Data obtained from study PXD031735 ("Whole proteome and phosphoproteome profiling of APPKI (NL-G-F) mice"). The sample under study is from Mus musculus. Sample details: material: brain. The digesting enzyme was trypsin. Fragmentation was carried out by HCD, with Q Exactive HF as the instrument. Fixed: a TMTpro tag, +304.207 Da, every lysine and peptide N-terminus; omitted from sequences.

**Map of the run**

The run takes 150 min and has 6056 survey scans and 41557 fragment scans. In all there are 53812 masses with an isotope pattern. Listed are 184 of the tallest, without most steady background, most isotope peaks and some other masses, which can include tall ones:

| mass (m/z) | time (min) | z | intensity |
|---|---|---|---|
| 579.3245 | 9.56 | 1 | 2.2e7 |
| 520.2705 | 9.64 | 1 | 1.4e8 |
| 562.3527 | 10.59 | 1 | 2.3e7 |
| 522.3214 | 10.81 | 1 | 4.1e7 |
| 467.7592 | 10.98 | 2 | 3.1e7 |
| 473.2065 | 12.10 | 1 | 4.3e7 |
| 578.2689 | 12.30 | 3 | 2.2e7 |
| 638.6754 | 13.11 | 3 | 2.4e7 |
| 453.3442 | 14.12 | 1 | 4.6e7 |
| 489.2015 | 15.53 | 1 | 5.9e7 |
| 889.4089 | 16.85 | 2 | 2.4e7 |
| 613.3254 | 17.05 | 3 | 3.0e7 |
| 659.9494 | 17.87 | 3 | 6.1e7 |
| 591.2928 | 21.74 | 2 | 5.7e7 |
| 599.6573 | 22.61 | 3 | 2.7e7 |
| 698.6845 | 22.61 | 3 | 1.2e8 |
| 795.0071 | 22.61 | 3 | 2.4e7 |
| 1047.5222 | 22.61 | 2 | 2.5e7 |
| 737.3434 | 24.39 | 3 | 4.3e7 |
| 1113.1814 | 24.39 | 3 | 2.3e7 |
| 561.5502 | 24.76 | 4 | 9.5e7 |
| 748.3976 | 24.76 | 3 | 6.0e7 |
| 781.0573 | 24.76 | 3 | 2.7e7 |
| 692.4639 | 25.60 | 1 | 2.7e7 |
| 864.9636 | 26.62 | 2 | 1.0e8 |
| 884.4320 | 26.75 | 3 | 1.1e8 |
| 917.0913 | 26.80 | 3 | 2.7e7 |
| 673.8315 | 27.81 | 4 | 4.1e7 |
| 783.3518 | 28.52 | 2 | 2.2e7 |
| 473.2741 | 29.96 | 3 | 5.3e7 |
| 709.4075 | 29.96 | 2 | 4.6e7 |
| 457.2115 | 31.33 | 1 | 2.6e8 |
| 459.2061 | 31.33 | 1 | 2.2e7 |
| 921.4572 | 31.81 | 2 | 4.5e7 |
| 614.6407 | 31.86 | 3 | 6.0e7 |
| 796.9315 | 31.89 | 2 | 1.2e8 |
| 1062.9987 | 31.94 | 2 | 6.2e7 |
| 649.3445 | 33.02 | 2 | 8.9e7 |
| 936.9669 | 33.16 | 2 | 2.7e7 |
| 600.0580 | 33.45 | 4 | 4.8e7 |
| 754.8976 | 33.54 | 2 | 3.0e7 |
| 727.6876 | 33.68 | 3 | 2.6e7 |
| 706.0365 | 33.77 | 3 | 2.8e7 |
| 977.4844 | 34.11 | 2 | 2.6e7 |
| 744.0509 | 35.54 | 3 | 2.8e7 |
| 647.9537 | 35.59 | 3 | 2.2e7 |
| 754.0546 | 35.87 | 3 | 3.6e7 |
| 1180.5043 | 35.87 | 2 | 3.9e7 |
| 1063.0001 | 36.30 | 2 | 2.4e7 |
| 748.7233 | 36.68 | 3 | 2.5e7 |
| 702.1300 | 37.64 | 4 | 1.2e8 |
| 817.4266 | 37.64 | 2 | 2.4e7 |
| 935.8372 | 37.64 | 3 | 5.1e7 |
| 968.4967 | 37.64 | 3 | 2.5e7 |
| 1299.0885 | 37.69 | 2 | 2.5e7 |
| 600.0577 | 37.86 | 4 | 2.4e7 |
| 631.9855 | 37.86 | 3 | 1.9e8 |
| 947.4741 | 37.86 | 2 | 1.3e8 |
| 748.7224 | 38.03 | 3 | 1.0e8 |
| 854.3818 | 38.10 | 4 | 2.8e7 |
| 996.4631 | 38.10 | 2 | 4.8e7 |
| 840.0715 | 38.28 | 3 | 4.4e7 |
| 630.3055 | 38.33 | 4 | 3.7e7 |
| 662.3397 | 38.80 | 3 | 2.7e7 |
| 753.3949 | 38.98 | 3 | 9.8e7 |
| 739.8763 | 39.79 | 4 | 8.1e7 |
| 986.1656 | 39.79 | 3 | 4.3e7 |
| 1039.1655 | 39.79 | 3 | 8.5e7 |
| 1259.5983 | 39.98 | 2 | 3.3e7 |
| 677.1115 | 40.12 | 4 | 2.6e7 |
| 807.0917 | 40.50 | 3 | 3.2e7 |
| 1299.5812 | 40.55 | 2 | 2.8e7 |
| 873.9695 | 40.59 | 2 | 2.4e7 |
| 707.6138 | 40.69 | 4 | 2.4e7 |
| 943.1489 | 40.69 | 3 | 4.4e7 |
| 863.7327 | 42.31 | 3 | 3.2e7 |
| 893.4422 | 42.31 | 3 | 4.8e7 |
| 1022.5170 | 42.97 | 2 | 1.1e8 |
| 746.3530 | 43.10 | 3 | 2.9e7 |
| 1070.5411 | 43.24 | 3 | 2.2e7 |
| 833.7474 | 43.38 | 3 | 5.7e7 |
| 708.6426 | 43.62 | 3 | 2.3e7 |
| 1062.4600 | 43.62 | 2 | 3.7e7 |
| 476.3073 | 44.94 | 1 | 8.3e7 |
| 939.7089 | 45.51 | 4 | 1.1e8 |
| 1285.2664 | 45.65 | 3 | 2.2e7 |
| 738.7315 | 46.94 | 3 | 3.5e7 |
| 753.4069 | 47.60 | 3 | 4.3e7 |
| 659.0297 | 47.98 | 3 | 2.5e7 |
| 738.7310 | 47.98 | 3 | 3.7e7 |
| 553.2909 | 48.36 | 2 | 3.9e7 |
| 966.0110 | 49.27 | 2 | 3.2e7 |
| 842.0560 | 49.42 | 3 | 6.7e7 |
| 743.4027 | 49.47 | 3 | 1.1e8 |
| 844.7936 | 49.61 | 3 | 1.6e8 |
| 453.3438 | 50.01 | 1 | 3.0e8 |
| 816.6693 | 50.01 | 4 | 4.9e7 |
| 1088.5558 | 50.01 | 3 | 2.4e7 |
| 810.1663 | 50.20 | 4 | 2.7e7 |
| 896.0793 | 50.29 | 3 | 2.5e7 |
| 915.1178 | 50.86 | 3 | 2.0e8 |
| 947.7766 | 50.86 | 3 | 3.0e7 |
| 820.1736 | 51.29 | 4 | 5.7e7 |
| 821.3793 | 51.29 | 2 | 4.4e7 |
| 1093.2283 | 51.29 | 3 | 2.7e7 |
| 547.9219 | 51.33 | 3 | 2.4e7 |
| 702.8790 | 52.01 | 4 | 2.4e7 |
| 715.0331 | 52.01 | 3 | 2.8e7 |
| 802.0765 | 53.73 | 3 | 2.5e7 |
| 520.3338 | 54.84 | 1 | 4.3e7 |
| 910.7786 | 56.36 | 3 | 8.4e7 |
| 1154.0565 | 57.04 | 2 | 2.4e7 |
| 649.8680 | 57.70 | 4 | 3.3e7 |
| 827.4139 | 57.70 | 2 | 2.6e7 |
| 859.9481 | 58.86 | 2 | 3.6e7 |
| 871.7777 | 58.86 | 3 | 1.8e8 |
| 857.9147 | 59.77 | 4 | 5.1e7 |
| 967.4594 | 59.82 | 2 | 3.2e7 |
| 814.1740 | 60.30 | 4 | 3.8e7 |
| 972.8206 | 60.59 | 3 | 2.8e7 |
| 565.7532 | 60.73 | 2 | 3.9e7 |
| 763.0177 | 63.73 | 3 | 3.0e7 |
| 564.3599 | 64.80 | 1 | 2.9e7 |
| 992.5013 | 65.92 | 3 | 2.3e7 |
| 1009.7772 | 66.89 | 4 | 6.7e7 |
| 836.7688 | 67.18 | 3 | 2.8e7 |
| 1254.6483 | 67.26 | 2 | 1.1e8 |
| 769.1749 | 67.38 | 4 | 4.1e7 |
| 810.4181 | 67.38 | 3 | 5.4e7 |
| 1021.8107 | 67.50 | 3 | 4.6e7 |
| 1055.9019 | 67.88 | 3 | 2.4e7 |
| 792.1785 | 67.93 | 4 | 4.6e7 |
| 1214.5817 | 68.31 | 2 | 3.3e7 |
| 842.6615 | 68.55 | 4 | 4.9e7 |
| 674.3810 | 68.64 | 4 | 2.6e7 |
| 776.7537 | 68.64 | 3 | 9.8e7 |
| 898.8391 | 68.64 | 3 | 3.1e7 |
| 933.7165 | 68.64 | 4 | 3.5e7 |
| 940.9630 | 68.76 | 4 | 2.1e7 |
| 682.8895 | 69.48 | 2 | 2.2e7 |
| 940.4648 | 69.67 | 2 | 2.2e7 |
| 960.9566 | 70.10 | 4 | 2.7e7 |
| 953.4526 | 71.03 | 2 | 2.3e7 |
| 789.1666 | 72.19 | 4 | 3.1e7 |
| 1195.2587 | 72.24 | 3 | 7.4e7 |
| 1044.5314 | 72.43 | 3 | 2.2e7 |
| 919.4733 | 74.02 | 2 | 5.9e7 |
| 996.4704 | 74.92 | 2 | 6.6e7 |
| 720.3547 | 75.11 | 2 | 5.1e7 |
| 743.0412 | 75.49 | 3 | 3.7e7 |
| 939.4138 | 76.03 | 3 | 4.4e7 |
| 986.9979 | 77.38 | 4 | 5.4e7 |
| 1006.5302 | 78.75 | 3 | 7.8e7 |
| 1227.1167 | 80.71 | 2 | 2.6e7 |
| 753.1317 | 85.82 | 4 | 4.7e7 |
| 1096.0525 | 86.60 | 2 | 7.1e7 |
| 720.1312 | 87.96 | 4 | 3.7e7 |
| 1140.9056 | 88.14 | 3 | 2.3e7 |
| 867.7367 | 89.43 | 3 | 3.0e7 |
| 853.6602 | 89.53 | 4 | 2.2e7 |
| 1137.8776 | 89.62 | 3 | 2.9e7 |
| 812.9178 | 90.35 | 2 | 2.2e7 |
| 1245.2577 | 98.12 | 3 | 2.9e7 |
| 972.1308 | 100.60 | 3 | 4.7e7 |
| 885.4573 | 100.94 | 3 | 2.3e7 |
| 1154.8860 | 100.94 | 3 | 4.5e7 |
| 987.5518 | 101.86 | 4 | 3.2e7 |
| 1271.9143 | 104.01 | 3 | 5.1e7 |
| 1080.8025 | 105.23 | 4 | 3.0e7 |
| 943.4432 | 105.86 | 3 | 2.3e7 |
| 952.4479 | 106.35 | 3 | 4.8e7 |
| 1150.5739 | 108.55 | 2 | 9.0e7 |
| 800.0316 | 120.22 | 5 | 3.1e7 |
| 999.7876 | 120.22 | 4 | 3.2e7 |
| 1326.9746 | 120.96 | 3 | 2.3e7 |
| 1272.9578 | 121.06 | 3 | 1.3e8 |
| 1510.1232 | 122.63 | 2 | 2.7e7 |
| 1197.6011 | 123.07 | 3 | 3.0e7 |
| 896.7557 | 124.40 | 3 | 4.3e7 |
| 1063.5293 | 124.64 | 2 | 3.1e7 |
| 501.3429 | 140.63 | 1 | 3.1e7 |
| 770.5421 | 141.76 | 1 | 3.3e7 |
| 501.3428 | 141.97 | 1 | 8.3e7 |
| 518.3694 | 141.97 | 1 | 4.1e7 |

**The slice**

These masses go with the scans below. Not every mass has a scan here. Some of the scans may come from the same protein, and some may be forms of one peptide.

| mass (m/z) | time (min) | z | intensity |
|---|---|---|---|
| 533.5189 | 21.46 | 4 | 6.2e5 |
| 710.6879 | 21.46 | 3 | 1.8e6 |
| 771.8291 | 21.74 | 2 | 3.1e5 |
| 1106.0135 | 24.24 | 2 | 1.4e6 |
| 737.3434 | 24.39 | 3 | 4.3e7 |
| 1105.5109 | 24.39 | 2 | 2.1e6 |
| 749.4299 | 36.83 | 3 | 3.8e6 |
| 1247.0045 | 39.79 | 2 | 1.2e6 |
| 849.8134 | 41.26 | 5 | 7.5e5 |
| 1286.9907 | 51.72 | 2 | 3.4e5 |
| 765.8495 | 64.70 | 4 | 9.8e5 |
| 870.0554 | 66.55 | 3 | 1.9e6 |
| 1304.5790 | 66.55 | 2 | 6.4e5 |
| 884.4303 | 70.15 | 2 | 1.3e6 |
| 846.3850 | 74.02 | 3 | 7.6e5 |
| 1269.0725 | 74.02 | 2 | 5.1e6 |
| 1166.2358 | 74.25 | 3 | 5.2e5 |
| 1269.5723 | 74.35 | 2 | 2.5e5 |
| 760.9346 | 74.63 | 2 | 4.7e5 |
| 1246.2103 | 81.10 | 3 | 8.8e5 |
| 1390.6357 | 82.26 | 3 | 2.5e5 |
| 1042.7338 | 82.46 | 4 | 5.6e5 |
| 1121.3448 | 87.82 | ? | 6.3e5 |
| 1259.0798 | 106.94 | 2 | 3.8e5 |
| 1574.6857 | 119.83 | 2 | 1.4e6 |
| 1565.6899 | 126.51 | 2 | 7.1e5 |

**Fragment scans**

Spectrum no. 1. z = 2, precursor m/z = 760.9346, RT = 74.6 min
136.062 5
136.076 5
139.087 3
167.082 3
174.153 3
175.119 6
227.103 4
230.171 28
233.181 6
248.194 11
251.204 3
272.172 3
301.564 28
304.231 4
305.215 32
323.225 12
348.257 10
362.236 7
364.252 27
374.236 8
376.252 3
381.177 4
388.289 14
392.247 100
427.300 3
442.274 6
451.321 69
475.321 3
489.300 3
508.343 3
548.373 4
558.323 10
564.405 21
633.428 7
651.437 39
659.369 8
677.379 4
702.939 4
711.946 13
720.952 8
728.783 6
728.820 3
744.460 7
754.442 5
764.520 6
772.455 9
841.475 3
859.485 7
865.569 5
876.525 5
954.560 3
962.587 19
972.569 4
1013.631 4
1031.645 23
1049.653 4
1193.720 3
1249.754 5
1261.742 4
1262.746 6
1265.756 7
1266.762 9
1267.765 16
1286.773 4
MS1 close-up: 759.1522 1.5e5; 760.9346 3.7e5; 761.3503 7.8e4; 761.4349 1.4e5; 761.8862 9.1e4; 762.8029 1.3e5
Candidate: SPS[Phospho]TISLK [confident, 98%]
From: Protein piccolo (Pclo, Q9QYX7)
Fragment assignments: whole tag 305.215; a(1) 364.252; b(1) 392.247; y(1) 451.321; b(2) 489.300; b(3)-H3PO4 558.323; y(2) 564.405; y(3)-H2O 633.428; y(3) 651.437; b(4)-H3PO4 659.369; p-H3PO4++ 711.946; y(4) 764.520; b(5)-H3PO4 772.455; b(6)-H3PO4 859.485; y(5) 865.569; b(7)-H3PO4 972.569; y(7)-H3PO4 1031.645

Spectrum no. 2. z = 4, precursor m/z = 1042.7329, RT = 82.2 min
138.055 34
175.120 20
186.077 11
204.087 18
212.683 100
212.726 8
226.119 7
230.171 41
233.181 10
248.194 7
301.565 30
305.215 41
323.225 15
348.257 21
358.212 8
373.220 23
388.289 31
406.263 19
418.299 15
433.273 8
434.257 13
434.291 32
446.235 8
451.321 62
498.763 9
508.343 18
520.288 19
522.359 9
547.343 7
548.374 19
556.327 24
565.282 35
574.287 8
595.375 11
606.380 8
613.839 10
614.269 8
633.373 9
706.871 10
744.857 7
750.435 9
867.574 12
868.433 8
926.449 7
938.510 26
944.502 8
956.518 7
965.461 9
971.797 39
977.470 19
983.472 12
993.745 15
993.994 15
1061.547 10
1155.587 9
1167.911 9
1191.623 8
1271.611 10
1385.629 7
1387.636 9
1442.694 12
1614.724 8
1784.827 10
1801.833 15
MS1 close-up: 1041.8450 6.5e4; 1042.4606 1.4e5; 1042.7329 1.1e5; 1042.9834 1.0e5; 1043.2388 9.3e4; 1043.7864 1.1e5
Candidate: TSIGSS[Phospho]S[Phospho]SEEYKQEDSQGSGEDEDFIRK [unlikely, 10%] or TSIGSS[Phospho]SS[Phospho]EEYKQEDSQGSGEDEDFIRK [unlikely, 10%] or TSIGSS[Phospho]SSEEYKQEDS[Phospho]QGSGEDEDFIRK [unlikely, 10%] or TSIGSSSSEEYKQEDS[Phospho]QGS[Phospho]GEDEDFIRK [unlikely, 5%]
From: Protein piccolo (Pclo, Q9QYX7), if the peptide is right
Fragment assignments (best match): whole tag 305.215; b(1) 406.263; y(4)++ 434.291; y(1) 451.321; y(6)++ 556.327; b(3) 606.380; y(7)++ 613.839; y(9)++ 706.871; b(5) 750.435; y(4) 867.574

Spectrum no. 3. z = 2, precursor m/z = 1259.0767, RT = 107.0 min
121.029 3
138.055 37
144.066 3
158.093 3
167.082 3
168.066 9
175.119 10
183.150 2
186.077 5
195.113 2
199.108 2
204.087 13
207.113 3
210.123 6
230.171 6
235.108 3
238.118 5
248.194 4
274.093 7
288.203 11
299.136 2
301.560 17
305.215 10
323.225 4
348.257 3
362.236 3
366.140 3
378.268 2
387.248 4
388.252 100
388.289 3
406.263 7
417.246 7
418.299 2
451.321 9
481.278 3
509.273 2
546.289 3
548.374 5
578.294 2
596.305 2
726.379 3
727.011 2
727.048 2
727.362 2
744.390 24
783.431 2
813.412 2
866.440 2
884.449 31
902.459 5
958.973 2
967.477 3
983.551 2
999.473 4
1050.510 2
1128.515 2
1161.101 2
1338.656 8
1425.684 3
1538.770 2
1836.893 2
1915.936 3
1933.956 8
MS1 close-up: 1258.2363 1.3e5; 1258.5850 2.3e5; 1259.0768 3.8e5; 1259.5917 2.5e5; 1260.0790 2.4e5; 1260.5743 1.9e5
Candidate: T[Phospho]PPSNLSPIEDAS[Phospho]PTEELR [confident, 98%]
From: Protein piccolo (Pclo, Q9QYX7) (or a close relative)
Fragment assignments: y(1)-NH3 158.093; y(1) 175.119; y(2) 288.203; internal PSN 299.136; whole tag 305.215; y(3) 417.246; internal PPSNL 509.273; y(4) 546.289; internal PPSNLS 596.305; y(6)-H2O 726.379; y(6)-NH3 727.362; y(6) 744.390; b(5)-H3PO4 783.431; y(7)-H3PO4 813.412; y(8)-H3PO4 884.449; y(18)-H3PO4++ 967.477; b(7)-H3PO4 983.551; y(9)-H3PO4 999.473; y(10)-H3PO4 1128.515; y(12)-H3PO4 1338.656; y(13)-H3PO4 1425.684; y(14)-H3PO4 1538.770; y(17)-H3PO4 1836.893; y(18)-H3PO4 1933.956

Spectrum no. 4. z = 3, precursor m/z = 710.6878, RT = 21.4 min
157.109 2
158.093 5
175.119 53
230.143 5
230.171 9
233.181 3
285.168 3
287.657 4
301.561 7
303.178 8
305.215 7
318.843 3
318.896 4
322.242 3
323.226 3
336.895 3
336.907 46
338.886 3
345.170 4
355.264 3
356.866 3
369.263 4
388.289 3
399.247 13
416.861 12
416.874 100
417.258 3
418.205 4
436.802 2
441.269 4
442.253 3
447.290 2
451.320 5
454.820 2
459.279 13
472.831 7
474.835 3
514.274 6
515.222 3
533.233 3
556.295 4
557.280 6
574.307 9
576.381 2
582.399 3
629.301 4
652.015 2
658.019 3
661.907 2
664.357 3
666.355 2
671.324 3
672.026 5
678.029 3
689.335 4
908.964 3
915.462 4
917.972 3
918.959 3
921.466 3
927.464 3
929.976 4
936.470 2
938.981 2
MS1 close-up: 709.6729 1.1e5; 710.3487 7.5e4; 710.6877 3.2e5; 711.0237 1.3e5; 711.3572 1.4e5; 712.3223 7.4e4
Candidate: KSS[Phospho]TSFDDDAGRR [possible, 45%] or KS[Phospho]STSFDDDAGRR [possible, 40%] or KSSTS[Phospho]FDDDAGRR [unlikely, 5%]
From: Protein piccolo (Pclo, Q9QYX7)
Fragment assignments (best match): y(1)-H2O 157.109; y(1)-NH3 158.093; y(1) 175.119; y(4)++ 230.143; internal AGR 285.168; y(5)++ 287.657; whole tag 305.215; y(6)++ 345.170; b(1)++ 369.263; y(4)-H2O 441.269; y(4)-NH3 442.253; b(3)-H3PO4++ 447.290; y(4) 459.279; y(5)-H2O 556.295; y(5)-NH3 557.280; y(5) 574.307; y(6)-H2O 671.324; p-H3PO4+++ 678.029; y(6) 689.335

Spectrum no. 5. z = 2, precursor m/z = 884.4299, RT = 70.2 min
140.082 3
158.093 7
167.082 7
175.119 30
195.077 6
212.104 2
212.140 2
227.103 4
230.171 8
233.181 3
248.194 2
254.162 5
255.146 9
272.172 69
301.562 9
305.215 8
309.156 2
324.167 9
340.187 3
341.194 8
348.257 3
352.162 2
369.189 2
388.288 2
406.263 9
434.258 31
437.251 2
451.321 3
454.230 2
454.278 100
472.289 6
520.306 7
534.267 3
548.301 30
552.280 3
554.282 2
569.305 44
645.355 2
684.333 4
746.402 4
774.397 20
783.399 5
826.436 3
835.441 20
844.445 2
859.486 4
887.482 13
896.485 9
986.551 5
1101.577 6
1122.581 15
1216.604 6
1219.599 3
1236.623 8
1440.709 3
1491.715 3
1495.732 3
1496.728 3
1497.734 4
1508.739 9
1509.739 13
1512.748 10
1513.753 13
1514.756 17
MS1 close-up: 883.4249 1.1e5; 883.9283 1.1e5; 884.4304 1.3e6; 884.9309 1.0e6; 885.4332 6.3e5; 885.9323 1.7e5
Candidate: ENPELVDDLS[Phospho]PR [confident, 99%]
From: Protein piccolo (Pclo, Q9QYX7)
Fragment assignments: y(1)-NH3 158.093; y(1) 175.119; internal NP 212.104; internal PE 227.103; y(2)-H2O 254.162; y(2)-NH3 255.146; y(2) 272.172; whole tag 305.215; internal PEL 340.187; y(3)-H3PO4 341.194; a(1) 406.263; b(1) 434.258; internal NPEL 454.230; y(4)-H3PO4 454.278; a(2) 520.306; b(2) 548.301; internal PELVD 554.282; y(5)-H3PO4 569.305; b(3) 645.355; y(6)-H3PO4 684.333; a(4) 746.402; b(4) 774.397; y(7)-H3PO4 783.399; p-H3PO4++ 835.441; a(5) 859.486; b(5) 887.482; y(8)-H3PO4 896.485; b(6) 986.551; b(7) 1101.577; y(10)-H3PO4 1122.581; b(8) 1216.604; y(11)-H3PO4 1236.623

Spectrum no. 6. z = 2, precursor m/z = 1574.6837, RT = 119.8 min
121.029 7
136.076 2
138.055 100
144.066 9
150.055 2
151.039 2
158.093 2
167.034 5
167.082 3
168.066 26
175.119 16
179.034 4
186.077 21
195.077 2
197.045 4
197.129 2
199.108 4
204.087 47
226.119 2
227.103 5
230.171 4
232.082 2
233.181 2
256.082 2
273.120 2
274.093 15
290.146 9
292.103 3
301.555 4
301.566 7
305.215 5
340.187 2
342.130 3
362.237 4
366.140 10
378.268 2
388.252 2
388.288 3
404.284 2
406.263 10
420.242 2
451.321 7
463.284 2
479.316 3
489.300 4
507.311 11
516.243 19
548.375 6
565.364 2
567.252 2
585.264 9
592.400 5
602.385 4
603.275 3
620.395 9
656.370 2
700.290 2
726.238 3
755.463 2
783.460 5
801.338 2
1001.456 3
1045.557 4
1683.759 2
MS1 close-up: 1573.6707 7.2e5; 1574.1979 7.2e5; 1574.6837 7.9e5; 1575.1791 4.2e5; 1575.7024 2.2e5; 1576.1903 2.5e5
Candidate: TTLYFDEEPELEM[Oxidation]ESLTDS[Phospho]PEDR isolated at M+2 [probable, 90%] or TTLYFDEEPELEM[Oxidation]ESLT[Phospho]DSPEDR isolated at M+2 [unlikely, 5%]
From: Protein piccolo (Pclo, Q9QYX7)
Fragment assignments (best match): immonium Y 136.076; y(1)-NH3 158.093; y(1) 175.119; y(2)-NH3 273.120; y(2) 290.146; whole tag 305.215; internal PEL 340.187; internal PED 342.130; a(1) 378.268; b(1) 406.263; a(2) 479.316; b(2)-H2O 489.300; b(2) 507.311; y(4) 516.243; y(5)-H3PO4 585.264; a(3) 592.400; b(3)-H2O 602.385; b(3) 620.395; y(6)-H3PO4 700.290; a(4) 755.463; b(4) 783.460; y(7)-H3PO4 801.338; y(9)-H3PO4 1001.456; b(6) 1045.557

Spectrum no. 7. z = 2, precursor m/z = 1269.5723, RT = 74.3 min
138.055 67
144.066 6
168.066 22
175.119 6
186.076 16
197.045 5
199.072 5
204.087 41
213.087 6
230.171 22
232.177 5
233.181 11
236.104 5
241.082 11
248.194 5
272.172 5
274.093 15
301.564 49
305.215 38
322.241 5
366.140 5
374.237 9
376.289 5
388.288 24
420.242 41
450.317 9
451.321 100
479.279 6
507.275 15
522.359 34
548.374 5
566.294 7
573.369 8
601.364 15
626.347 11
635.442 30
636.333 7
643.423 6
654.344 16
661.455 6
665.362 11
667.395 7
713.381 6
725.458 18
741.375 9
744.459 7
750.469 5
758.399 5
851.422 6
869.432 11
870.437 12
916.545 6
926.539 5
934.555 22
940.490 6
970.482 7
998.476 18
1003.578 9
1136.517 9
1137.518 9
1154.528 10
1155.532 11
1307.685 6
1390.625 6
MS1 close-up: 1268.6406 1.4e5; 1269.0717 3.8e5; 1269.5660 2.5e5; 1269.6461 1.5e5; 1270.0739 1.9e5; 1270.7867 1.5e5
Candidate: DSFSQESS[Phospho]PSS[Phospho]PSDLAK isolated at M+1 [possible, 50%] or DSFSQES[Phospho]SPSS[Phospho]PSDLAK isolated at M+1 [unlikely, 25%] or DSFSQESSPS[Phospho]S[Phospho]PSDLAK isolated at M+1 [unlikely, 20%]
From: Protein piccolo (Pclo, Q9QYX7)
Fragment assignments (best match): whole tag 305.215; b(1) 420.242; y(1) 451.321; a(2) 479.279; b(2) 507.275; y(2) 522.359; a(3) 626.347; y(3) 635.442; b(3)-H2O 636.333; b(3) 654.344; a(4) 713.381; b(4) 741.375; y(4) 750.469; b(5)-H2O 851.422; b(5) 869.432; b(5) iso1 870.437; y(6)-H2O 916.545; y(6) 934.555; a(6) 970.482; b(6) 998.476; y(7)-H3PO4 1003.578; b(8)-H3PO4 1154.528; b(8)-H3PO4 iso1 1155.532

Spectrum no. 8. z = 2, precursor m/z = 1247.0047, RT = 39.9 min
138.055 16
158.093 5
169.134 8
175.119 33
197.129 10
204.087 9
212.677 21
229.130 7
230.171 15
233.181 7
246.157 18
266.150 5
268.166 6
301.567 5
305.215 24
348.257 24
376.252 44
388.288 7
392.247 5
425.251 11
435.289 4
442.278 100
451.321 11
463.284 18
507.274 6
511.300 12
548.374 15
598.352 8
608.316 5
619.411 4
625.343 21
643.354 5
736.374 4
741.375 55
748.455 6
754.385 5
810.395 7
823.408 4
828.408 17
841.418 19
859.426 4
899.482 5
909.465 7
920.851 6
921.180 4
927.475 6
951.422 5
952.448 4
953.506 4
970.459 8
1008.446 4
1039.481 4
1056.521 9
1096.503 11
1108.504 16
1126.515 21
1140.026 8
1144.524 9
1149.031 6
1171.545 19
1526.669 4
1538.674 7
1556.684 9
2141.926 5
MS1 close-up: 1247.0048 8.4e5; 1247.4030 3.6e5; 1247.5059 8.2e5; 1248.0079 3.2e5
Candidate: ASYDSVEDSS[Phospho]ESENS[Phospho]PVAR [possible, 55%] or ASYDSVEDS[Phospho]SESENS[Phospho]PVAR [possible, 45%]
From: Protein piccolo (Pclo, Q9QYX7)
Fragment assignments (best match): y(1)-NH3 158.093; internal PV-CO 169.134; y(1) 175.119; internal PV 197.129; y(2)-NH3 229.130; y(2) 246.157; internal PVA 268.166; whole tag 305.215; a(1) 348.257; b(1) 376.252; y(4)-NH3 425.251; a(2) 435.289; y(4) 442.278; b(2) 463.284; y(5)-H3PO4 511.300; a(3) 598.352; y(6)-H3PO4 625.343; b(4) 741.375; y(7)-H3PO4 754.385; b(5)-H2O 810.395; b(5) 828.408; y(8)-H3PO4 841.418; a(6) 899.482; b(6)-H2O 909.465; b(6) 927.475; y(9)-H3PO4 970.459; b(7) 1056.521; b(8) 1171.545

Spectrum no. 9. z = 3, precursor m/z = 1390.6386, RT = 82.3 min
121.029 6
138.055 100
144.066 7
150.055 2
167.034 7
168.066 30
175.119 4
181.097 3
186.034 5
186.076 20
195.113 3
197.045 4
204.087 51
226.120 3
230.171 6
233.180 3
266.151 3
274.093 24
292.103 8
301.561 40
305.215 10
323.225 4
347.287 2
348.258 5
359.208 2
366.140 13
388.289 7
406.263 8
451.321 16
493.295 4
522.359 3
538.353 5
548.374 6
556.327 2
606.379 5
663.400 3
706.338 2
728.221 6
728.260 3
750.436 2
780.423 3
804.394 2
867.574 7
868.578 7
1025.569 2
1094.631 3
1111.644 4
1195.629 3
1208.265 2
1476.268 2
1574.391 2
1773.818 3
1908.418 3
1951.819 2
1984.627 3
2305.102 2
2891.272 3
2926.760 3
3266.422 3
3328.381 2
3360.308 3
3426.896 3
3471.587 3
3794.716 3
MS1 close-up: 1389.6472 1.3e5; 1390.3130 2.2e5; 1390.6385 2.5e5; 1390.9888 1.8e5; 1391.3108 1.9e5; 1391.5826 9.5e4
Candidate: TSIGSS[Phospho]S[Phospho]SEEYKQ[Deamidated]EDSQGSGEDEDFIRK isolated at M+1 [unlikely, 10%] or TSIGSS[Phospho]S[Phospho]SEEYKQEDSQ[Deamidated]GSGEDEDFIRK isolated at M+1 [unlikely, 10%] or TSIGSS[Phospho]S[Phospho]SEEYKQEDSQGSGEDEDFIRK isolated at M+2 [unlikely, 10%] or TSIGSS[Phospho]SSEEYKQEDS[Phospho]QGSGEDEDFIRK isolated at M+2 [unlikely, 5%]
From: Protein piccolo (Pclo, Q9QYX7), if the peptide is right
Fragment assignments (best match): whole tag 305.215; b(1) 406.263; y(1) 451.321; b(2) 493.295; y(6)++ 556.327; b(3) 606.379; b(4) 663.400; b(5) 750.436; y(4) 867.574; y(4) iso1 868.578; y(6) 1111.644

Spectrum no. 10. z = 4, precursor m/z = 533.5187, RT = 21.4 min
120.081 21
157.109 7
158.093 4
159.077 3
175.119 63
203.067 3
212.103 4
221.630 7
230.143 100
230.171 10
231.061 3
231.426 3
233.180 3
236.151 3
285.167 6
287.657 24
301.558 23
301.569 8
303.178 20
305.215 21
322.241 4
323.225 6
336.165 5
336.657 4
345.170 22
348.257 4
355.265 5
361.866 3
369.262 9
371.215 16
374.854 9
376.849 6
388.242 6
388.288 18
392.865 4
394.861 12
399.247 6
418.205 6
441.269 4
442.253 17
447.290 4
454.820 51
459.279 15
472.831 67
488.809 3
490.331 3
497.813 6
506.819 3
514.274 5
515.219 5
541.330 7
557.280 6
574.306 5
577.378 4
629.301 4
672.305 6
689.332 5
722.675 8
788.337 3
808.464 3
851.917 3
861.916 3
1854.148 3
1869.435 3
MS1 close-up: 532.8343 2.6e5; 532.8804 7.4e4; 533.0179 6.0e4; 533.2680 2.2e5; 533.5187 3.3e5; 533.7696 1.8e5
Candidate: KSS[Phospho]TSFDDDAGRR isolated at M+1 [possible, 45%] or KS[Phospho]STSFDDDAGRR isolated at M+1 [possible, 40%] or KSSTS[Phospho]FDDDAGRR isolated at M+1 [unlikely, 5%] or KSST[Phospho]SFDDDAGRR isolated at M+1 [unlikely, 5%]
From: Protein piccolo (Pclo, Q9QYX7)
Fragment assignments (best match): immonium F 120.081; y(1)-H2O 157.109; y(1)-NH3 158.093; y(1) 175.119; internal DD-CO 203.067; y(4)-NH3++ 221.630; y(4)++ 230.143; internal DD 231.061; internal AGR 285.167; y(5)++ 287.657; whole tag 305.215; y(6)-H2O++ 336.165; y(6)-NH3++ 336.657; y(6)++ 345.170; b(1)++ 369.262; y(3)-NH3 371.215; y(3) 388.242; y(4)-H2O 441.269; y(4)-NH3 442.253; b(3)-H3PO4++ 447.290; y(4) 459.279; b(4)-H3PO4++ 497.813; b(5)-H3PO4++ 541.330; y(5)-NH3 557.280; y(5) 574.306; y(6)-NH3 672.305; y(6) 689.332

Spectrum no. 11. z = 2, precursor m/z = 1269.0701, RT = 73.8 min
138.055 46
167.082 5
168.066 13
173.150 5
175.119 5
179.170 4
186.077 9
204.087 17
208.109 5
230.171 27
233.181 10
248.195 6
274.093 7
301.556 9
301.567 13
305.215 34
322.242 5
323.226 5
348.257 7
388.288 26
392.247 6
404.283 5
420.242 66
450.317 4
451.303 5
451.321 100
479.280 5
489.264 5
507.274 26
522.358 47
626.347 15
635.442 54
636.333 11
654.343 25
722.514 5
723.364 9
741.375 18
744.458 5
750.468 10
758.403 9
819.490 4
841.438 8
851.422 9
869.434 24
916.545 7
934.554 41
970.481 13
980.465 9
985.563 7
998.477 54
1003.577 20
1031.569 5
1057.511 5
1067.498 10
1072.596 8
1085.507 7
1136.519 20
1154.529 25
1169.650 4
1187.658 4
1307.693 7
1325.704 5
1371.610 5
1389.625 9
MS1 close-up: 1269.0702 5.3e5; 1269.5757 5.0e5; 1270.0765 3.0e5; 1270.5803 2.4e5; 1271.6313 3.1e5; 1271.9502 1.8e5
Candidate: DSFSQESS[Phospho]PSS[Phospho]PSDLAK [probable, 90%]
From: Protein piccolo (Pclo, Q9QYX7)
Fragment assignments: whole tag 305.215; a(1) 392.247; b(1) 420.242; y(1) 451.321; a(2) 479.280; b(2)-H2O 489.264; b(2) 507.274; y(2) 522.358; a(3) 626.347; y(3) 635.442; b(3)-H2O 636.333; b(3) 654.343; b(4)-H2O 723.364; b(4) 741.375; y(4) 750.468; y(5)-H2O 819.490; a(5) 841.438; b(5)-H2O 851.422; b(5) 869.434; y(6)-H2O 916.545; y(6) 934.554; a(6) 970.481; b(6)-H2O 980.465; b(6) 998.477; y(7)-H3PO4 1003.577; a(7) 1057.511; b(7)-H2O 1067.498; b(7) 1085.507; b(8)-H3PO4 1154.529; y(9)-H3PO4 1187.658

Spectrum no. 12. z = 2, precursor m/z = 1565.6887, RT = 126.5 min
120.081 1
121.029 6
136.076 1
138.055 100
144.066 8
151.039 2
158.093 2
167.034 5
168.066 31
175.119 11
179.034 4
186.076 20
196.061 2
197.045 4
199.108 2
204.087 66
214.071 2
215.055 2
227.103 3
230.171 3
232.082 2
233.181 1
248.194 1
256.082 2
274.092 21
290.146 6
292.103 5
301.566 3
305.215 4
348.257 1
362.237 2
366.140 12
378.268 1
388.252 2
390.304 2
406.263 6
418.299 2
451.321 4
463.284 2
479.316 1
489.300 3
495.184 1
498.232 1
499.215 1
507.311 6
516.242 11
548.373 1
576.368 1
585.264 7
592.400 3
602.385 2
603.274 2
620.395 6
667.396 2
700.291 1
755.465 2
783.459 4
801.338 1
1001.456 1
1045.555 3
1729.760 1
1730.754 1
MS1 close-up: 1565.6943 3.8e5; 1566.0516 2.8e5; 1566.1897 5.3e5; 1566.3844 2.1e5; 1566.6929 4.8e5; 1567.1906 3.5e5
Candidate: TTLYFDEEPELEMESLTDS[Phospho]PEDR [probable, 85%] or TTLYFDEEPELEMES[Phospho]LTDSPEDR [unlikely, 5%] or TTLYFDEEPELEMESLT[Phospho]DSPEDR [unlikely, 5%]
From: Protein piccolo (Pclo, Q9QYX7)
Fragment assignments (best match): immonium F 120.081; immonium Y 136.076; y(1)-NH3 158.093; y(1) 175.119; y(2) 290.146; whole tag 305.215; a(1) 378.268; b(1) 406.263; a(2) 479.316; b(2)-H2O 489.300; y(4)-H2O 498.232; y(4)-NH3 499.215; b(2) 507.311; y(4) 516.242; y(5)-H3PO4 585.264; a(3) 592.400; b(3)-H2O 602.385; b(3) 620.395; y(6)-H3PO4 700.291; a(4) 755.465; b(4) 783.459; y(9)-H3PO4 1001.456; b(6) 1045.555; y(15)-H3PO4 1729.760; y(15)-H3PO4 iso1 1730.754

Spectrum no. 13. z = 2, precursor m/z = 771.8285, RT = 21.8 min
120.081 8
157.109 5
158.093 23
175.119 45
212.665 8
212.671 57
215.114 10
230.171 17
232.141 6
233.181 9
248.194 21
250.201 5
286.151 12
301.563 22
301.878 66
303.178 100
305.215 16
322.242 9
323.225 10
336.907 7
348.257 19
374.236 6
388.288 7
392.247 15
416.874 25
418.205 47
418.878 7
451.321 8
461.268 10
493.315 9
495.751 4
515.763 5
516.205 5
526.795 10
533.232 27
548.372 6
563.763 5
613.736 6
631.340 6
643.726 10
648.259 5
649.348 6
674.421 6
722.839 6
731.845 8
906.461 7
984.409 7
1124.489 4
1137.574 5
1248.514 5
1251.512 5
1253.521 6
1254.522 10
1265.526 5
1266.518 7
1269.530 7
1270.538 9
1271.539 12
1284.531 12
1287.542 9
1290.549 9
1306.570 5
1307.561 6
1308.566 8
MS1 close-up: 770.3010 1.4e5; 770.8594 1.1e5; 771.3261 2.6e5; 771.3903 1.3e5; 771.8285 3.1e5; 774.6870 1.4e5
Candidate: SS[Phospho]TSFDDDAGR isolated at M+1 [possible, 55%] or SST[Phospho]SFDDDAGR isolated at M+1 [unlikely, 20%] or SSTS[Phospho]FDDDAGR isolated at M+1 [unlikely, 20%]
From: Protein piccolo (Pclo, Q9QYX7)
Fragment assignments (best match): immonium F 120.081; y(1)-H2O 157.109; y(1)-NH3 158.093; y(1) 175.119; y(2)-NH3 215.114; y(2) 232.141; y(3)-NH3 286.151; y(3) 303.178; whole tag 305.215; b(1) 392.247; y(4) 418.205; b(2)-H3PO4 461.268; y(5)-NH3 516.205; y(5) 533.232; y(6) 648.259; b(4)-H3PO4 649.348

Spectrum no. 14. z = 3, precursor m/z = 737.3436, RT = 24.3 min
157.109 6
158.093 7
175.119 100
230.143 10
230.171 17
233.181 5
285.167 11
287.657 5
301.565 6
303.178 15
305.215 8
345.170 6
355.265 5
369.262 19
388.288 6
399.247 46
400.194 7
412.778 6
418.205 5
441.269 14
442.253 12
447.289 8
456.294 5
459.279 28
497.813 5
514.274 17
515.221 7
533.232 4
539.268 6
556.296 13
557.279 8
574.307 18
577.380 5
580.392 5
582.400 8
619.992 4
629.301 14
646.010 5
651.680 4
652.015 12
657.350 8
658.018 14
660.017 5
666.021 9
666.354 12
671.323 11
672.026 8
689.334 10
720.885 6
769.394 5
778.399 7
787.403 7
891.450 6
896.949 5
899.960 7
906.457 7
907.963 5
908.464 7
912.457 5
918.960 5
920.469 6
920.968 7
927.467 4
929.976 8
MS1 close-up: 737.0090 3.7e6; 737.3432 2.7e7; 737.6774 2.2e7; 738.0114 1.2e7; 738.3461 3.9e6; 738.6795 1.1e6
Candidate: KSS[Phospho]TS[Phospho]FDDDAGRR [possible, 40%] or KSST[Phospho]S[Phospho]FDDDAGRR [unlikely, 35%] or KS[Phospho]STS[Phospho]FDDDAGRR [unlikely, 10%] or KSS[Phospho]T[Phospho]SFDDDAGRR [unlikely, 5%]
From: Protein piccolo (Pclo, Q9QYX7)
Fragment assignments (best match): y(1)-H2O 157.109; y(1)-NH3 158.093; y(1) 175.119; y(4)++ 230.143; internal AGR 285.167; y(5)++ 287.657; whole tag 305.215; y(6)++ 345.170; b(1)++ 369.262; internal DAGR 400.194; b(2)++ 412.778; y(4)-H2O 441.269; y(4)-NH3 442.253; b(3)-H3PO4++ 447.289; y(4) 459.279; b(4)-H3PO4++ 497.813; y(5)-H2O 556.296; y(5)-NH3 557.279; y(5) 574.307; y(6)-H2O 671.323; y(6) 689.334

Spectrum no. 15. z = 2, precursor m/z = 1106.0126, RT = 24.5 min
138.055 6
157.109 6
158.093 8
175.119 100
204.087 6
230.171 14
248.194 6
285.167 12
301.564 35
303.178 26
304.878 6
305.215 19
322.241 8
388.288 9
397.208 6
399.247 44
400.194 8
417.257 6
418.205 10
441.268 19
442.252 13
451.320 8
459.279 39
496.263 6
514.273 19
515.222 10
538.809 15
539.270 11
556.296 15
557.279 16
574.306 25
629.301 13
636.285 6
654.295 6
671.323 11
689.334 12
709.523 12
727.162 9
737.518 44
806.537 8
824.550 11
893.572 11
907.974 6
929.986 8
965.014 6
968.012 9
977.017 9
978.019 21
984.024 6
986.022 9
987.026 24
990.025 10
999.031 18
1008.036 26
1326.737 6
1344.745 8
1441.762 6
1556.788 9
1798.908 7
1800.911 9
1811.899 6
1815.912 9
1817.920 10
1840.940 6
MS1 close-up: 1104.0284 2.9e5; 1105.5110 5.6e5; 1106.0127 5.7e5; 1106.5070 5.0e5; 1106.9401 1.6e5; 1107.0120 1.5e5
Candidate: KSS[Phospho]TS[Phospho]FDDDAGRR isolated at M+1 [unlikely, 35%] or KSST[Phospho]S[Phospho]FDDDAGRR isolated at M+1 [unlikely, 30%] or KSS[Phospho]T[Phospho]SFDDDAGRR isolated at M+1 [unlikely, 25%]
From: Protein piccolo (Pclo, Q9QYX7)
Fragment assignments (best match): y(1)-H2O 157.109; y(1)-NH3 158.093; y(1) 175.119; internal AGR 285.167; whole tag 305.215; internal DAGR 400.194; y(4)-H2O 441.268; y(4)-NH3 442.252; y(4) 459.279; y(5)-H2O 556.296; y(5)-NH3 557.279; y(5) 574.306; y(6)-H2O 671.323; y(6) 689.334; a(1) 709.523; b(1) 737.518; b(2)-H2O 806.537; b(2) 824.550; b(3)-H3PO4 893.572

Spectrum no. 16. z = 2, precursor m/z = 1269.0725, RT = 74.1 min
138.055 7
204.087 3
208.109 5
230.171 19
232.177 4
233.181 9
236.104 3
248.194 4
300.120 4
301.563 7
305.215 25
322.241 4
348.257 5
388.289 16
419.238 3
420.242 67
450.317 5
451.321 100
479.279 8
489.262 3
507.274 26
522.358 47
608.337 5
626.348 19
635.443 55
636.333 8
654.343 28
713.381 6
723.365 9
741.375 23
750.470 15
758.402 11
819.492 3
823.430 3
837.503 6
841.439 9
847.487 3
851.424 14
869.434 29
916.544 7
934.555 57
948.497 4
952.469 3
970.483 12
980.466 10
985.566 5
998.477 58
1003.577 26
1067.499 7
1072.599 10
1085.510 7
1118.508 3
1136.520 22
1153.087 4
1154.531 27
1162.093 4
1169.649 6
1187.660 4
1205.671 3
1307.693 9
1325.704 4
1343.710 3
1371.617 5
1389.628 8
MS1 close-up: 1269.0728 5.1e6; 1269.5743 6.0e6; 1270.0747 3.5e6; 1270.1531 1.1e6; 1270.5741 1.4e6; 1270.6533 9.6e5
Same precursor as scan 11 and at about the same time. Shared peaks include scan 11's b(5), b(6), b(7), y(1), y(2), y(3), y(4) and y(6).
Candidate: DSFSQESS[Phospho]PSS[Phospho]PSDLAK [probable, 95%]
From: Protein piccolo (Pclo, Q9QYX7)
Fragment assignments: internal PSD 300.120; whole tag 305.215; b(1) 420.242; y(1) 451.321; a(2) 479.279; b(2)-H2O 489.262; b(2) 507.274; y(2) 522.358; a(3) 626.348; y(3) 635.443; b(3)-H2O 636.333; b(3) 654.343; a(4) 713.381; b(4)-H2O 723.365; b(4) 741.375; y(4) 750.470; y(5)-H2O 819.492; y(5) 837.503; a(5) 841.439; b(5)-H2O 851.424; b(5) 869.434; y(6)-H2O 916.544; y(6) 934.555; a(6) 970.483; b(6)-H2O 980.466; b(6) 998.477; y(7)-H3PO4 1003.577; b(7)-H2O 1067.499; b(7) 1085.510; b(8)-H3PO4 1154.531; y(9)-H3PO4 1187.660

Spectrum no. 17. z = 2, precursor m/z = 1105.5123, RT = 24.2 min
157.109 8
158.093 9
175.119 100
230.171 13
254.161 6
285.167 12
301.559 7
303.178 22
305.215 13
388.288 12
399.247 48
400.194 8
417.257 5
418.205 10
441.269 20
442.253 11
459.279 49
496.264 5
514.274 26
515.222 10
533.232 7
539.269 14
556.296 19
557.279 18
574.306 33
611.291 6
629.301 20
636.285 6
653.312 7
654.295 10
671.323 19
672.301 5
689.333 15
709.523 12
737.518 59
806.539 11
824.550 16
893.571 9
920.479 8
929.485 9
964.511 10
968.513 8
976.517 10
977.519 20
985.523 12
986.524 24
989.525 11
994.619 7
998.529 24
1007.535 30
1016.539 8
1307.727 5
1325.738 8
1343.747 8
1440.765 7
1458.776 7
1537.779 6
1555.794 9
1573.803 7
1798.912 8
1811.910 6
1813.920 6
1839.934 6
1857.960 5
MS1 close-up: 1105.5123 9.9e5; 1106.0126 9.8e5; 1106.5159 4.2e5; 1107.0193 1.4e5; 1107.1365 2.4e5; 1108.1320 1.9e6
Candidate: KSST[Phospho]S[Phospho]FDDDAGRR [possible, 45%] or KSS[Phospho]TS[Phospho]FDDDAGRR [possible, 40%] or KSS[Phospho]T[Phospho]SFDDDAGRR [unlikely, 10%]
From: Protein piccolo (Pclo, Q9QYX7)
Fragment assignments (best match): y(1)-H2O 157.109; y(1)-NH3 158.093; y(1) 175.119; internal AGR 285.167; whole tag 305.215; internal DAGR 400.194; y(4)-H2O 441.269; y(4)-NH3 442.253; y(4) 459.279; y(5)-H2O 556.296; y(5)-NH3 557.279; y(5) 574.306; y(6)-H2O 671.323; y(6)-NH3 672.301; y(6) 689.333; a(1) 709.523; b(1) 737.518; b(2)-H2O 806.539; b(2) 824.550; b(3)-H2O 893.571; b(4)-H3PO4 994.619

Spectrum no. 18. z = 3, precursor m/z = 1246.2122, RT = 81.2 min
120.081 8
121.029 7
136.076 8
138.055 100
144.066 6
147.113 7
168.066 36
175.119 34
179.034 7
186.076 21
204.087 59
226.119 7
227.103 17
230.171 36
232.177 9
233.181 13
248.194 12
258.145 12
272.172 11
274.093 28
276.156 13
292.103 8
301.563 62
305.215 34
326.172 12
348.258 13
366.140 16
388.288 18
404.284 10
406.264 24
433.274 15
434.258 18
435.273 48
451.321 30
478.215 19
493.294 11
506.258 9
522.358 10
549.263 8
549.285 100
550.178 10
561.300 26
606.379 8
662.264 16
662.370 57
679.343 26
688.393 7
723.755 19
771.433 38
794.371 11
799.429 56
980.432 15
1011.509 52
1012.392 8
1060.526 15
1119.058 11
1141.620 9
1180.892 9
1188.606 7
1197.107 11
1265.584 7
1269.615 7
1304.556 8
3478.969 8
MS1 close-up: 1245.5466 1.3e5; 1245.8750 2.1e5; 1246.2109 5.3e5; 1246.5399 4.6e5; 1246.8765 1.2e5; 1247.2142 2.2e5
Candidate: TSIGSSSSEEYKQEDS[Phospho]QGS[Phospho]GEDEDFIR isolated at M+1 [possible, 50%] or TSIGS[Phospho]SSSEEYKQEDS[Phospho]QGSGEDEDFIR isolated at M+1 [unlikely, 10%] or TSIGS[Phospho]SSSEEYKQEDSQGS[Phospho]GEDEDFIR isolated at M+1 [unlikely, 5%]
From: Protein piccolo (Pclo, Q9QYX7), if the peptide is right
Fragment assignments (best match): immonium F 120.081; immonium Y 136.076; y(1) 175.119; whole tag 305.215; b(1) 406.264; y(3) 435.273; b(2) 493.294; b(3) 606.379; y(5) 679.343; y(6) 794.371; y(8) 980.432; b(15)++ 1119.058; b(10) 1269.615

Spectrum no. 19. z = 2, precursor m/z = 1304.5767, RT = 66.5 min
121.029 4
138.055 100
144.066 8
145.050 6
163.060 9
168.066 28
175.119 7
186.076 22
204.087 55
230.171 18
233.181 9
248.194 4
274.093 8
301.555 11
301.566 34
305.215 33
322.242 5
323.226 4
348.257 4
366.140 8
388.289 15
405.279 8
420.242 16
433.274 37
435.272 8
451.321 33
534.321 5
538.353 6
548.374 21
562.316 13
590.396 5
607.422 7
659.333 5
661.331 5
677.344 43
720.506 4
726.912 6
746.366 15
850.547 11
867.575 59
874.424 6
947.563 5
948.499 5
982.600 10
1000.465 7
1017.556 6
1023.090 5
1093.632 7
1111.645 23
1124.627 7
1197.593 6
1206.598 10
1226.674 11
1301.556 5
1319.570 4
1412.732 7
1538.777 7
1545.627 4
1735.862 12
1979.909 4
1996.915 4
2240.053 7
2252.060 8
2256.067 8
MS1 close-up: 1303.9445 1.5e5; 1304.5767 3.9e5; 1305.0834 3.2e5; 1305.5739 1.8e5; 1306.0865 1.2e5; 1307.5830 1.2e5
Candidate: QEDS[Phospho]QGS[Phospho]GEDEDFIRK [confident, 99%]
From: Protein piccolo (Pclo, Q9QYX7)
Fragment assignments: whole tag 305.215; a(1) 405.279; b(1) 433.274; y(1) 451.321; a(2) 534.321; b(2) 562.316; y(2)-NH3 590.396; y(2) 607.422; b(3)-H2O 659.333; b(3) 677.344; y(3) 720.506; b(4)-H3PO4 746.366; y(4)-NH3 850.547; y(4) 867.575; b(5)-H3PO4 874.424; y(5) 982.600; y(6)-H2O 1093.632; y(6) 1111.645; y(7) 1226.674; y(9) 1412.732; y(11)-H3PO4 1538.777

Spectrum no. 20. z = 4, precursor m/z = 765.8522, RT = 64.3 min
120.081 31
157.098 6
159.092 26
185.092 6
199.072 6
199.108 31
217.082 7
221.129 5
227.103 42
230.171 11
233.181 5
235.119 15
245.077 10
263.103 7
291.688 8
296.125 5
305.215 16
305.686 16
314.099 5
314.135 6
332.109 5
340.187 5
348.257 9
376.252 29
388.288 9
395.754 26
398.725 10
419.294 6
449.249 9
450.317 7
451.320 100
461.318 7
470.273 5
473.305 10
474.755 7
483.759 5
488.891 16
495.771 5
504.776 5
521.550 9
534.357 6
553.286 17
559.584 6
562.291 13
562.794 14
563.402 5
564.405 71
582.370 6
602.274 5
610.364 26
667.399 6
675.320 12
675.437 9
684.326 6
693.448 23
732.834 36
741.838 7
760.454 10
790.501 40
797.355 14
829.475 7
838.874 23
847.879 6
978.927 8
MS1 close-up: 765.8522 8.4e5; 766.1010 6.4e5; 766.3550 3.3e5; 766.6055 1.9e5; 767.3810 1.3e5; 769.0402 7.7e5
Candidate: RHS[Phospho]WHDEDDETFDESPELK [confident, 99%]
From: Protein piccolo (Pclo, Q9QYX7)
Fragment assignments: immonium F 120.081; internal SP-CO 157.098; immonium W 159.092; internal SP 185.092; internal ES-H2O 199.072; internal PE-CO 199.108; internal ES 217.082; internal PE 227.103; internal DE 245.077; internal FD 263.103; internal ESP-H2O 296.125; whole tag 305.215; internal DES-H2O 314.099; internal ESP 314.135; internal DES 332.109; internal PEL 340.187; y(4)++ 395.754; y(1) 451.320; b(1) 461.318; b(5)-H3PO4++ 495.771; b(9)+++ 521.550; b(6)-H3PO4++ 553.286; y(2) 564.405; b(6)++ 602.274; b(3)-H3PO4 667.399; b(8)-H3PO4++ 675.320; y(3)-H2O 675.437; y(3) 693.448; b(9)-H3PO4++ 732.834; y(4) 790.501; b(10)-H3PO4++ 797.355; b(11)-H3PO4++ 847.879; b(13)-H3PO4++ 978.927

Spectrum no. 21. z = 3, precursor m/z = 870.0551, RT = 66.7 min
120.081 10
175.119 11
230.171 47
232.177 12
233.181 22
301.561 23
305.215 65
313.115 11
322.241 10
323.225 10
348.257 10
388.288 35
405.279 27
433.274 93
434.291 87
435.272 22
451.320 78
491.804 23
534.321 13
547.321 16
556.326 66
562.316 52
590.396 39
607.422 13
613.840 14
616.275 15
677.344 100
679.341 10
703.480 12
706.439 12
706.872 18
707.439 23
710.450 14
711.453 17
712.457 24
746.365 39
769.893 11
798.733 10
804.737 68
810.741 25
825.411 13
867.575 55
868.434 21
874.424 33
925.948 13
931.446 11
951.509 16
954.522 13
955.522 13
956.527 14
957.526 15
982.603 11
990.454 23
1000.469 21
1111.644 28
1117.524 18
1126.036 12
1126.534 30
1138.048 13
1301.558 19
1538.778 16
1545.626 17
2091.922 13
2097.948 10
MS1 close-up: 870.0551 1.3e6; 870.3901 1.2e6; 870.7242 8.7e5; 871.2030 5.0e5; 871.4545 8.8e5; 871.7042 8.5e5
Same neutral mass as scan 19, in a different charge state and at about the same time. The peaks in common include scan 19's b(1), b(2), b(3), y(1), y(2), y(4), y(5) and y(6).
Candidate: QEDS[Phospho]QGS[Phospho]GEDEDFIRK [confident, 99%]
From: Protein piccolo (Pclo, Q9QYX7)
Fragment assignments: immonium F 120.081; whole tag 305.215; a(1) 405.279; b(1) 433.274; y(4)++ 434.291; y(1) 451.320; y(5)++ 491.804; a(2) 534.321; y(6)-H2O++ 547.321; y(6)++ 556.326; b(2) 562.316; y(2)-NH3 590.396; y(2) 607.422; y(7)++ 613.840; b(3) 677.344; y(3)-NH3 703.480; y(9)++ 706.872; b(4)-H3PO4 746.365; y(11)-H3PO4++ 769.893; y(4) 867.575; b(5)-H3PO4 874.424; b(6)-H3PO4 931.446; y(5) 982.603; y(6) 1111.644; y(11)-H3PO4 1538.778

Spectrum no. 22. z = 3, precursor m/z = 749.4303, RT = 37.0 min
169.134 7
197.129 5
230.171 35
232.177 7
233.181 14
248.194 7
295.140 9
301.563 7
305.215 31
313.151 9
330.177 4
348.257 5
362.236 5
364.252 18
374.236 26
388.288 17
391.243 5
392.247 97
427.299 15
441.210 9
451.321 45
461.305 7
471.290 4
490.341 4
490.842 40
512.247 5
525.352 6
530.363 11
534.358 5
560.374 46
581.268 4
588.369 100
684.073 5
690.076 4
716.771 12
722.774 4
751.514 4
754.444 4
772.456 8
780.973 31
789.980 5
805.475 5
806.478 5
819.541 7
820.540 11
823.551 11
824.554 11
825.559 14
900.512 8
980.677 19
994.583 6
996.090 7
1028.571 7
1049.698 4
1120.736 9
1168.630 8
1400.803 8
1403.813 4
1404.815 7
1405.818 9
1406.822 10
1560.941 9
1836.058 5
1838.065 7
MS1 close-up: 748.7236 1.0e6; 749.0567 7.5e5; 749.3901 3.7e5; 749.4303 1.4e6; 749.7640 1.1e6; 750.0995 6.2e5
Candidate: SPVPSQQAS[Phospho]PKK [confident, 99%]
From: Protein piccolo (Pclo, Q9QYX7)
Fragment assignments: internal PV-CO 169.134; internal PV 197.129; internal PSQ-H2O 295.140; whole tag 305.215; internal PSQ 313.151; a(1) 364.252; b(1) 392.247; internal PSQQ 441.210; y(1) 451.321; a(2) 461.305; b(2)-H2O 471.290; y(3)++ 490.842; internal PSQQA 512.247; y(4)-H3PO4++ 525.352; internal PK 530.363; a(3) 560.374; b(3) 588.369; p-H3PO4+++ 716.771; b(5)-H2O 754.444; b(5) 772.456; y(9)-H3PO4++ 780.973; b(6) 900.512; y(3) 980.677; b(7) 1028.571; y(4)-H3PO4 1049.698; y(5)-H3PO4 1120.736; b(9)-H3PO4 1168.630; y(9)-H3PO4 1560.941

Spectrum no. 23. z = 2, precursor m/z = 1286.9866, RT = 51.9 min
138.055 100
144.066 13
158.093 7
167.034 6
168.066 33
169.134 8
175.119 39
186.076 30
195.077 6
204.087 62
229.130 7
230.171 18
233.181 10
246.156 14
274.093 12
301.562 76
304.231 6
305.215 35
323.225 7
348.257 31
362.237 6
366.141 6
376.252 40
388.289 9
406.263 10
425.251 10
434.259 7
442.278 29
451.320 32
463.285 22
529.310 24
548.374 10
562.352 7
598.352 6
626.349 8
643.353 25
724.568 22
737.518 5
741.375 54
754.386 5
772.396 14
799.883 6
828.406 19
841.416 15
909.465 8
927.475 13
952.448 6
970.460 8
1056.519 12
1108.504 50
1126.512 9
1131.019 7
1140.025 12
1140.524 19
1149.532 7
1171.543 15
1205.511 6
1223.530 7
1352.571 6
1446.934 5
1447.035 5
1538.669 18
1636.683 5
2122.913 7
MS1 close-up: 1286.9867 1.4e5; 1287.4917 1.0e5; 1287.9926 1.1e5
Candidate: ASYDSVEDS[Phospho]S[Phospho]ES[Phospho]ENSPVAR [confident, 99%]
From: Protein piccolo (Pclo, Q9QYX7)
Fragment assignments: y(1)-NH3 158.093; y(1) 175.119; y(2)-NH3 229.130; y(2) 246.156; whole tag 305.215; a(1) 348.257; b(1) 376.252; y(4)-NH3 425.251; y(4) 442.278; b(2) 463.285; y(5) 529.310; a(3) 598.352; b(3) 626.349; y(6) 643.353; b(4) 741.375; y(7)-H2O 754.386; y(7) 772.396; b(5) 828.406; y(8)-H3PO4 841.416; b(6)-H2O 909.465; b(6) 927.475; y(9)-H3PO4 970.460; b(7) 1056.519; b(8) 1171.543

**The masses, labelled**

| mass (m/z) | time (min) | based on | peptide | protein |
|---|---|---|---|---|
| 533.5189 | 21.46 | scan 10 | KSS[Phospho]TSFDDDAGRR isolated at M+1 (site uncertain) | Pclo |
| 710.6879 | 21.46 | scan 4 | KSS[Phospho]TSFDDDAGRR (site uncertain) | Pclo |
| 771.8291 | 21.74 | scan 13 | SS[Phospho]TSFDDDAGR isolated at M+1 (site uncertain) | Pclo |
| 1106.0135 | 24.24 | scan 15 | KSS[Phospho]TS[Phospho]FDDDAGRR isolated at M+1 (site uncertain) | Pclo |
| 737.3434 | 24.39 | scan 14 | KSS[Phospho]TS[Phospho]FDDDAGRR (site uncertain) | Pclo |
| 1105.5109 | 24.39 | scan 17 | KSST[Phospho]S[Phospho]FDDDAGRR (site uncertain) | Pclo |
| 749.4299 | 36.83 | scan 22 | SPVPSQQAS[Phospho]PKK | Pclo |
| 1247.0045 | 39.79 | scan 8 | ASYDSVEDSS[Phospho]ESENS[Phospho]PVAR (site uncertain) | Pclo |
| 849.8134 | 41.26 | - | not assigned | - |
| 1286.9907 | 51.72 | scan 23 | ASYDSVEDS[Phospho]S[Phospho]ES[Phospho]ENSPVAR | Pclo |
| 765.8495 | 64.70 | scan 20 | RHS[Phospho]WHDEDDETFDESPELK | Pclo |
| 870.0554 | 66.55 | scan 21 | QEDS[Phospho]QGS[Phospho]GEDEDFIRK | Pclo |
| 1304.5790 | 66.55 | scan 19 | QEDS[Phospho]QGS[Phospho]GEDEDFIRK | Pclo |
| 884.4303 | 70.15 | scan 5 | ENPELVDDLS[Phospho]PR | Pclo |
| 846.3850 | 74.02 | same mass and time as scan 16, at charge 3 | DSFSQESS[Phospho]PSS[Phospho]PSDLAK | Pclo |
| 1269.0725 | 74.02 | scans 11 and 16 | DSFSQESS[Phospho]PSS[Phospho]PSDLAK | Pclo |
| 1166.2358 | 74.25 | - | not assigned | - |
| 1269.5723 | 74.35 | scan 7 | DSFSQESS[Phospho]PSS[Phospho]PSDLAK isolated at M+1 (site uncertain) | Pclo |
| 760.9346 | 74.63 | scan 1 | SPS[Phospho]TISLK | Pclo |
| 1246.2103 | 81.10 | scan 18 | TSIGSSSSEEYKQEDS[Phospho]QGS[Phospho]GEDEDFIR isolated at M+1 (uncertain) | Pclo, if the peptide is right |
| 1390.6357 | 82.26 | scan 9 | TSIGSS[Phospho]S[Phospho]SEEYKQ[Deamidated]EDSQGSGEDEDFIRK isolated at M+1 (only a guess) | Pclo, if the peptide is right |
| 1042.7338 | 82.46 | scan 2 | TSIGSS[Phospho]S[Phospho]SEEYKQEDSQGSGEDEDFIRK (only a guess) | Pclo, if the peptide is right |
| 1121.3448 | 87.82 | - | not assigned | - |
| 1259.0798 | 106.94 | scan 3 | T[Phospho]PPSNLSPIEDAS[Phospho]PTEELR | Pclo (or a close relative) |
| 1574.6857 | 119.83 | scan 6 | TTLYFDEEPELEM[Oxidation]ESLTDS[Phospho]PEDR isolated at M+2 (site uncertain) | Pclo |
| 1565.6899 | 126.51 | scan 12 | TTLYFDEEPELEMESLTDS[Phospho]PEDR (site uncertain) | Pclo |

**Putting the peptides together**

- Scans 1, 3, 4, 5, 6, 7, 8, 10, 11, 12, 13, 14, 15, 16, 17, 19, 20, 21, 22 and 23: 11 peptides of Protein piccolo (Pclo, Q9QYX7). These scans cover residues 126-133, 617-628, 1331-1347, 1430-1441, 1443-1461, 1478-1493, 1549-1579, 1624-1646 and 1760-1778 of its 5068 residues. 1 of the peptides could also come from a close relative. Scans 2, 9 and 18 may belong here too.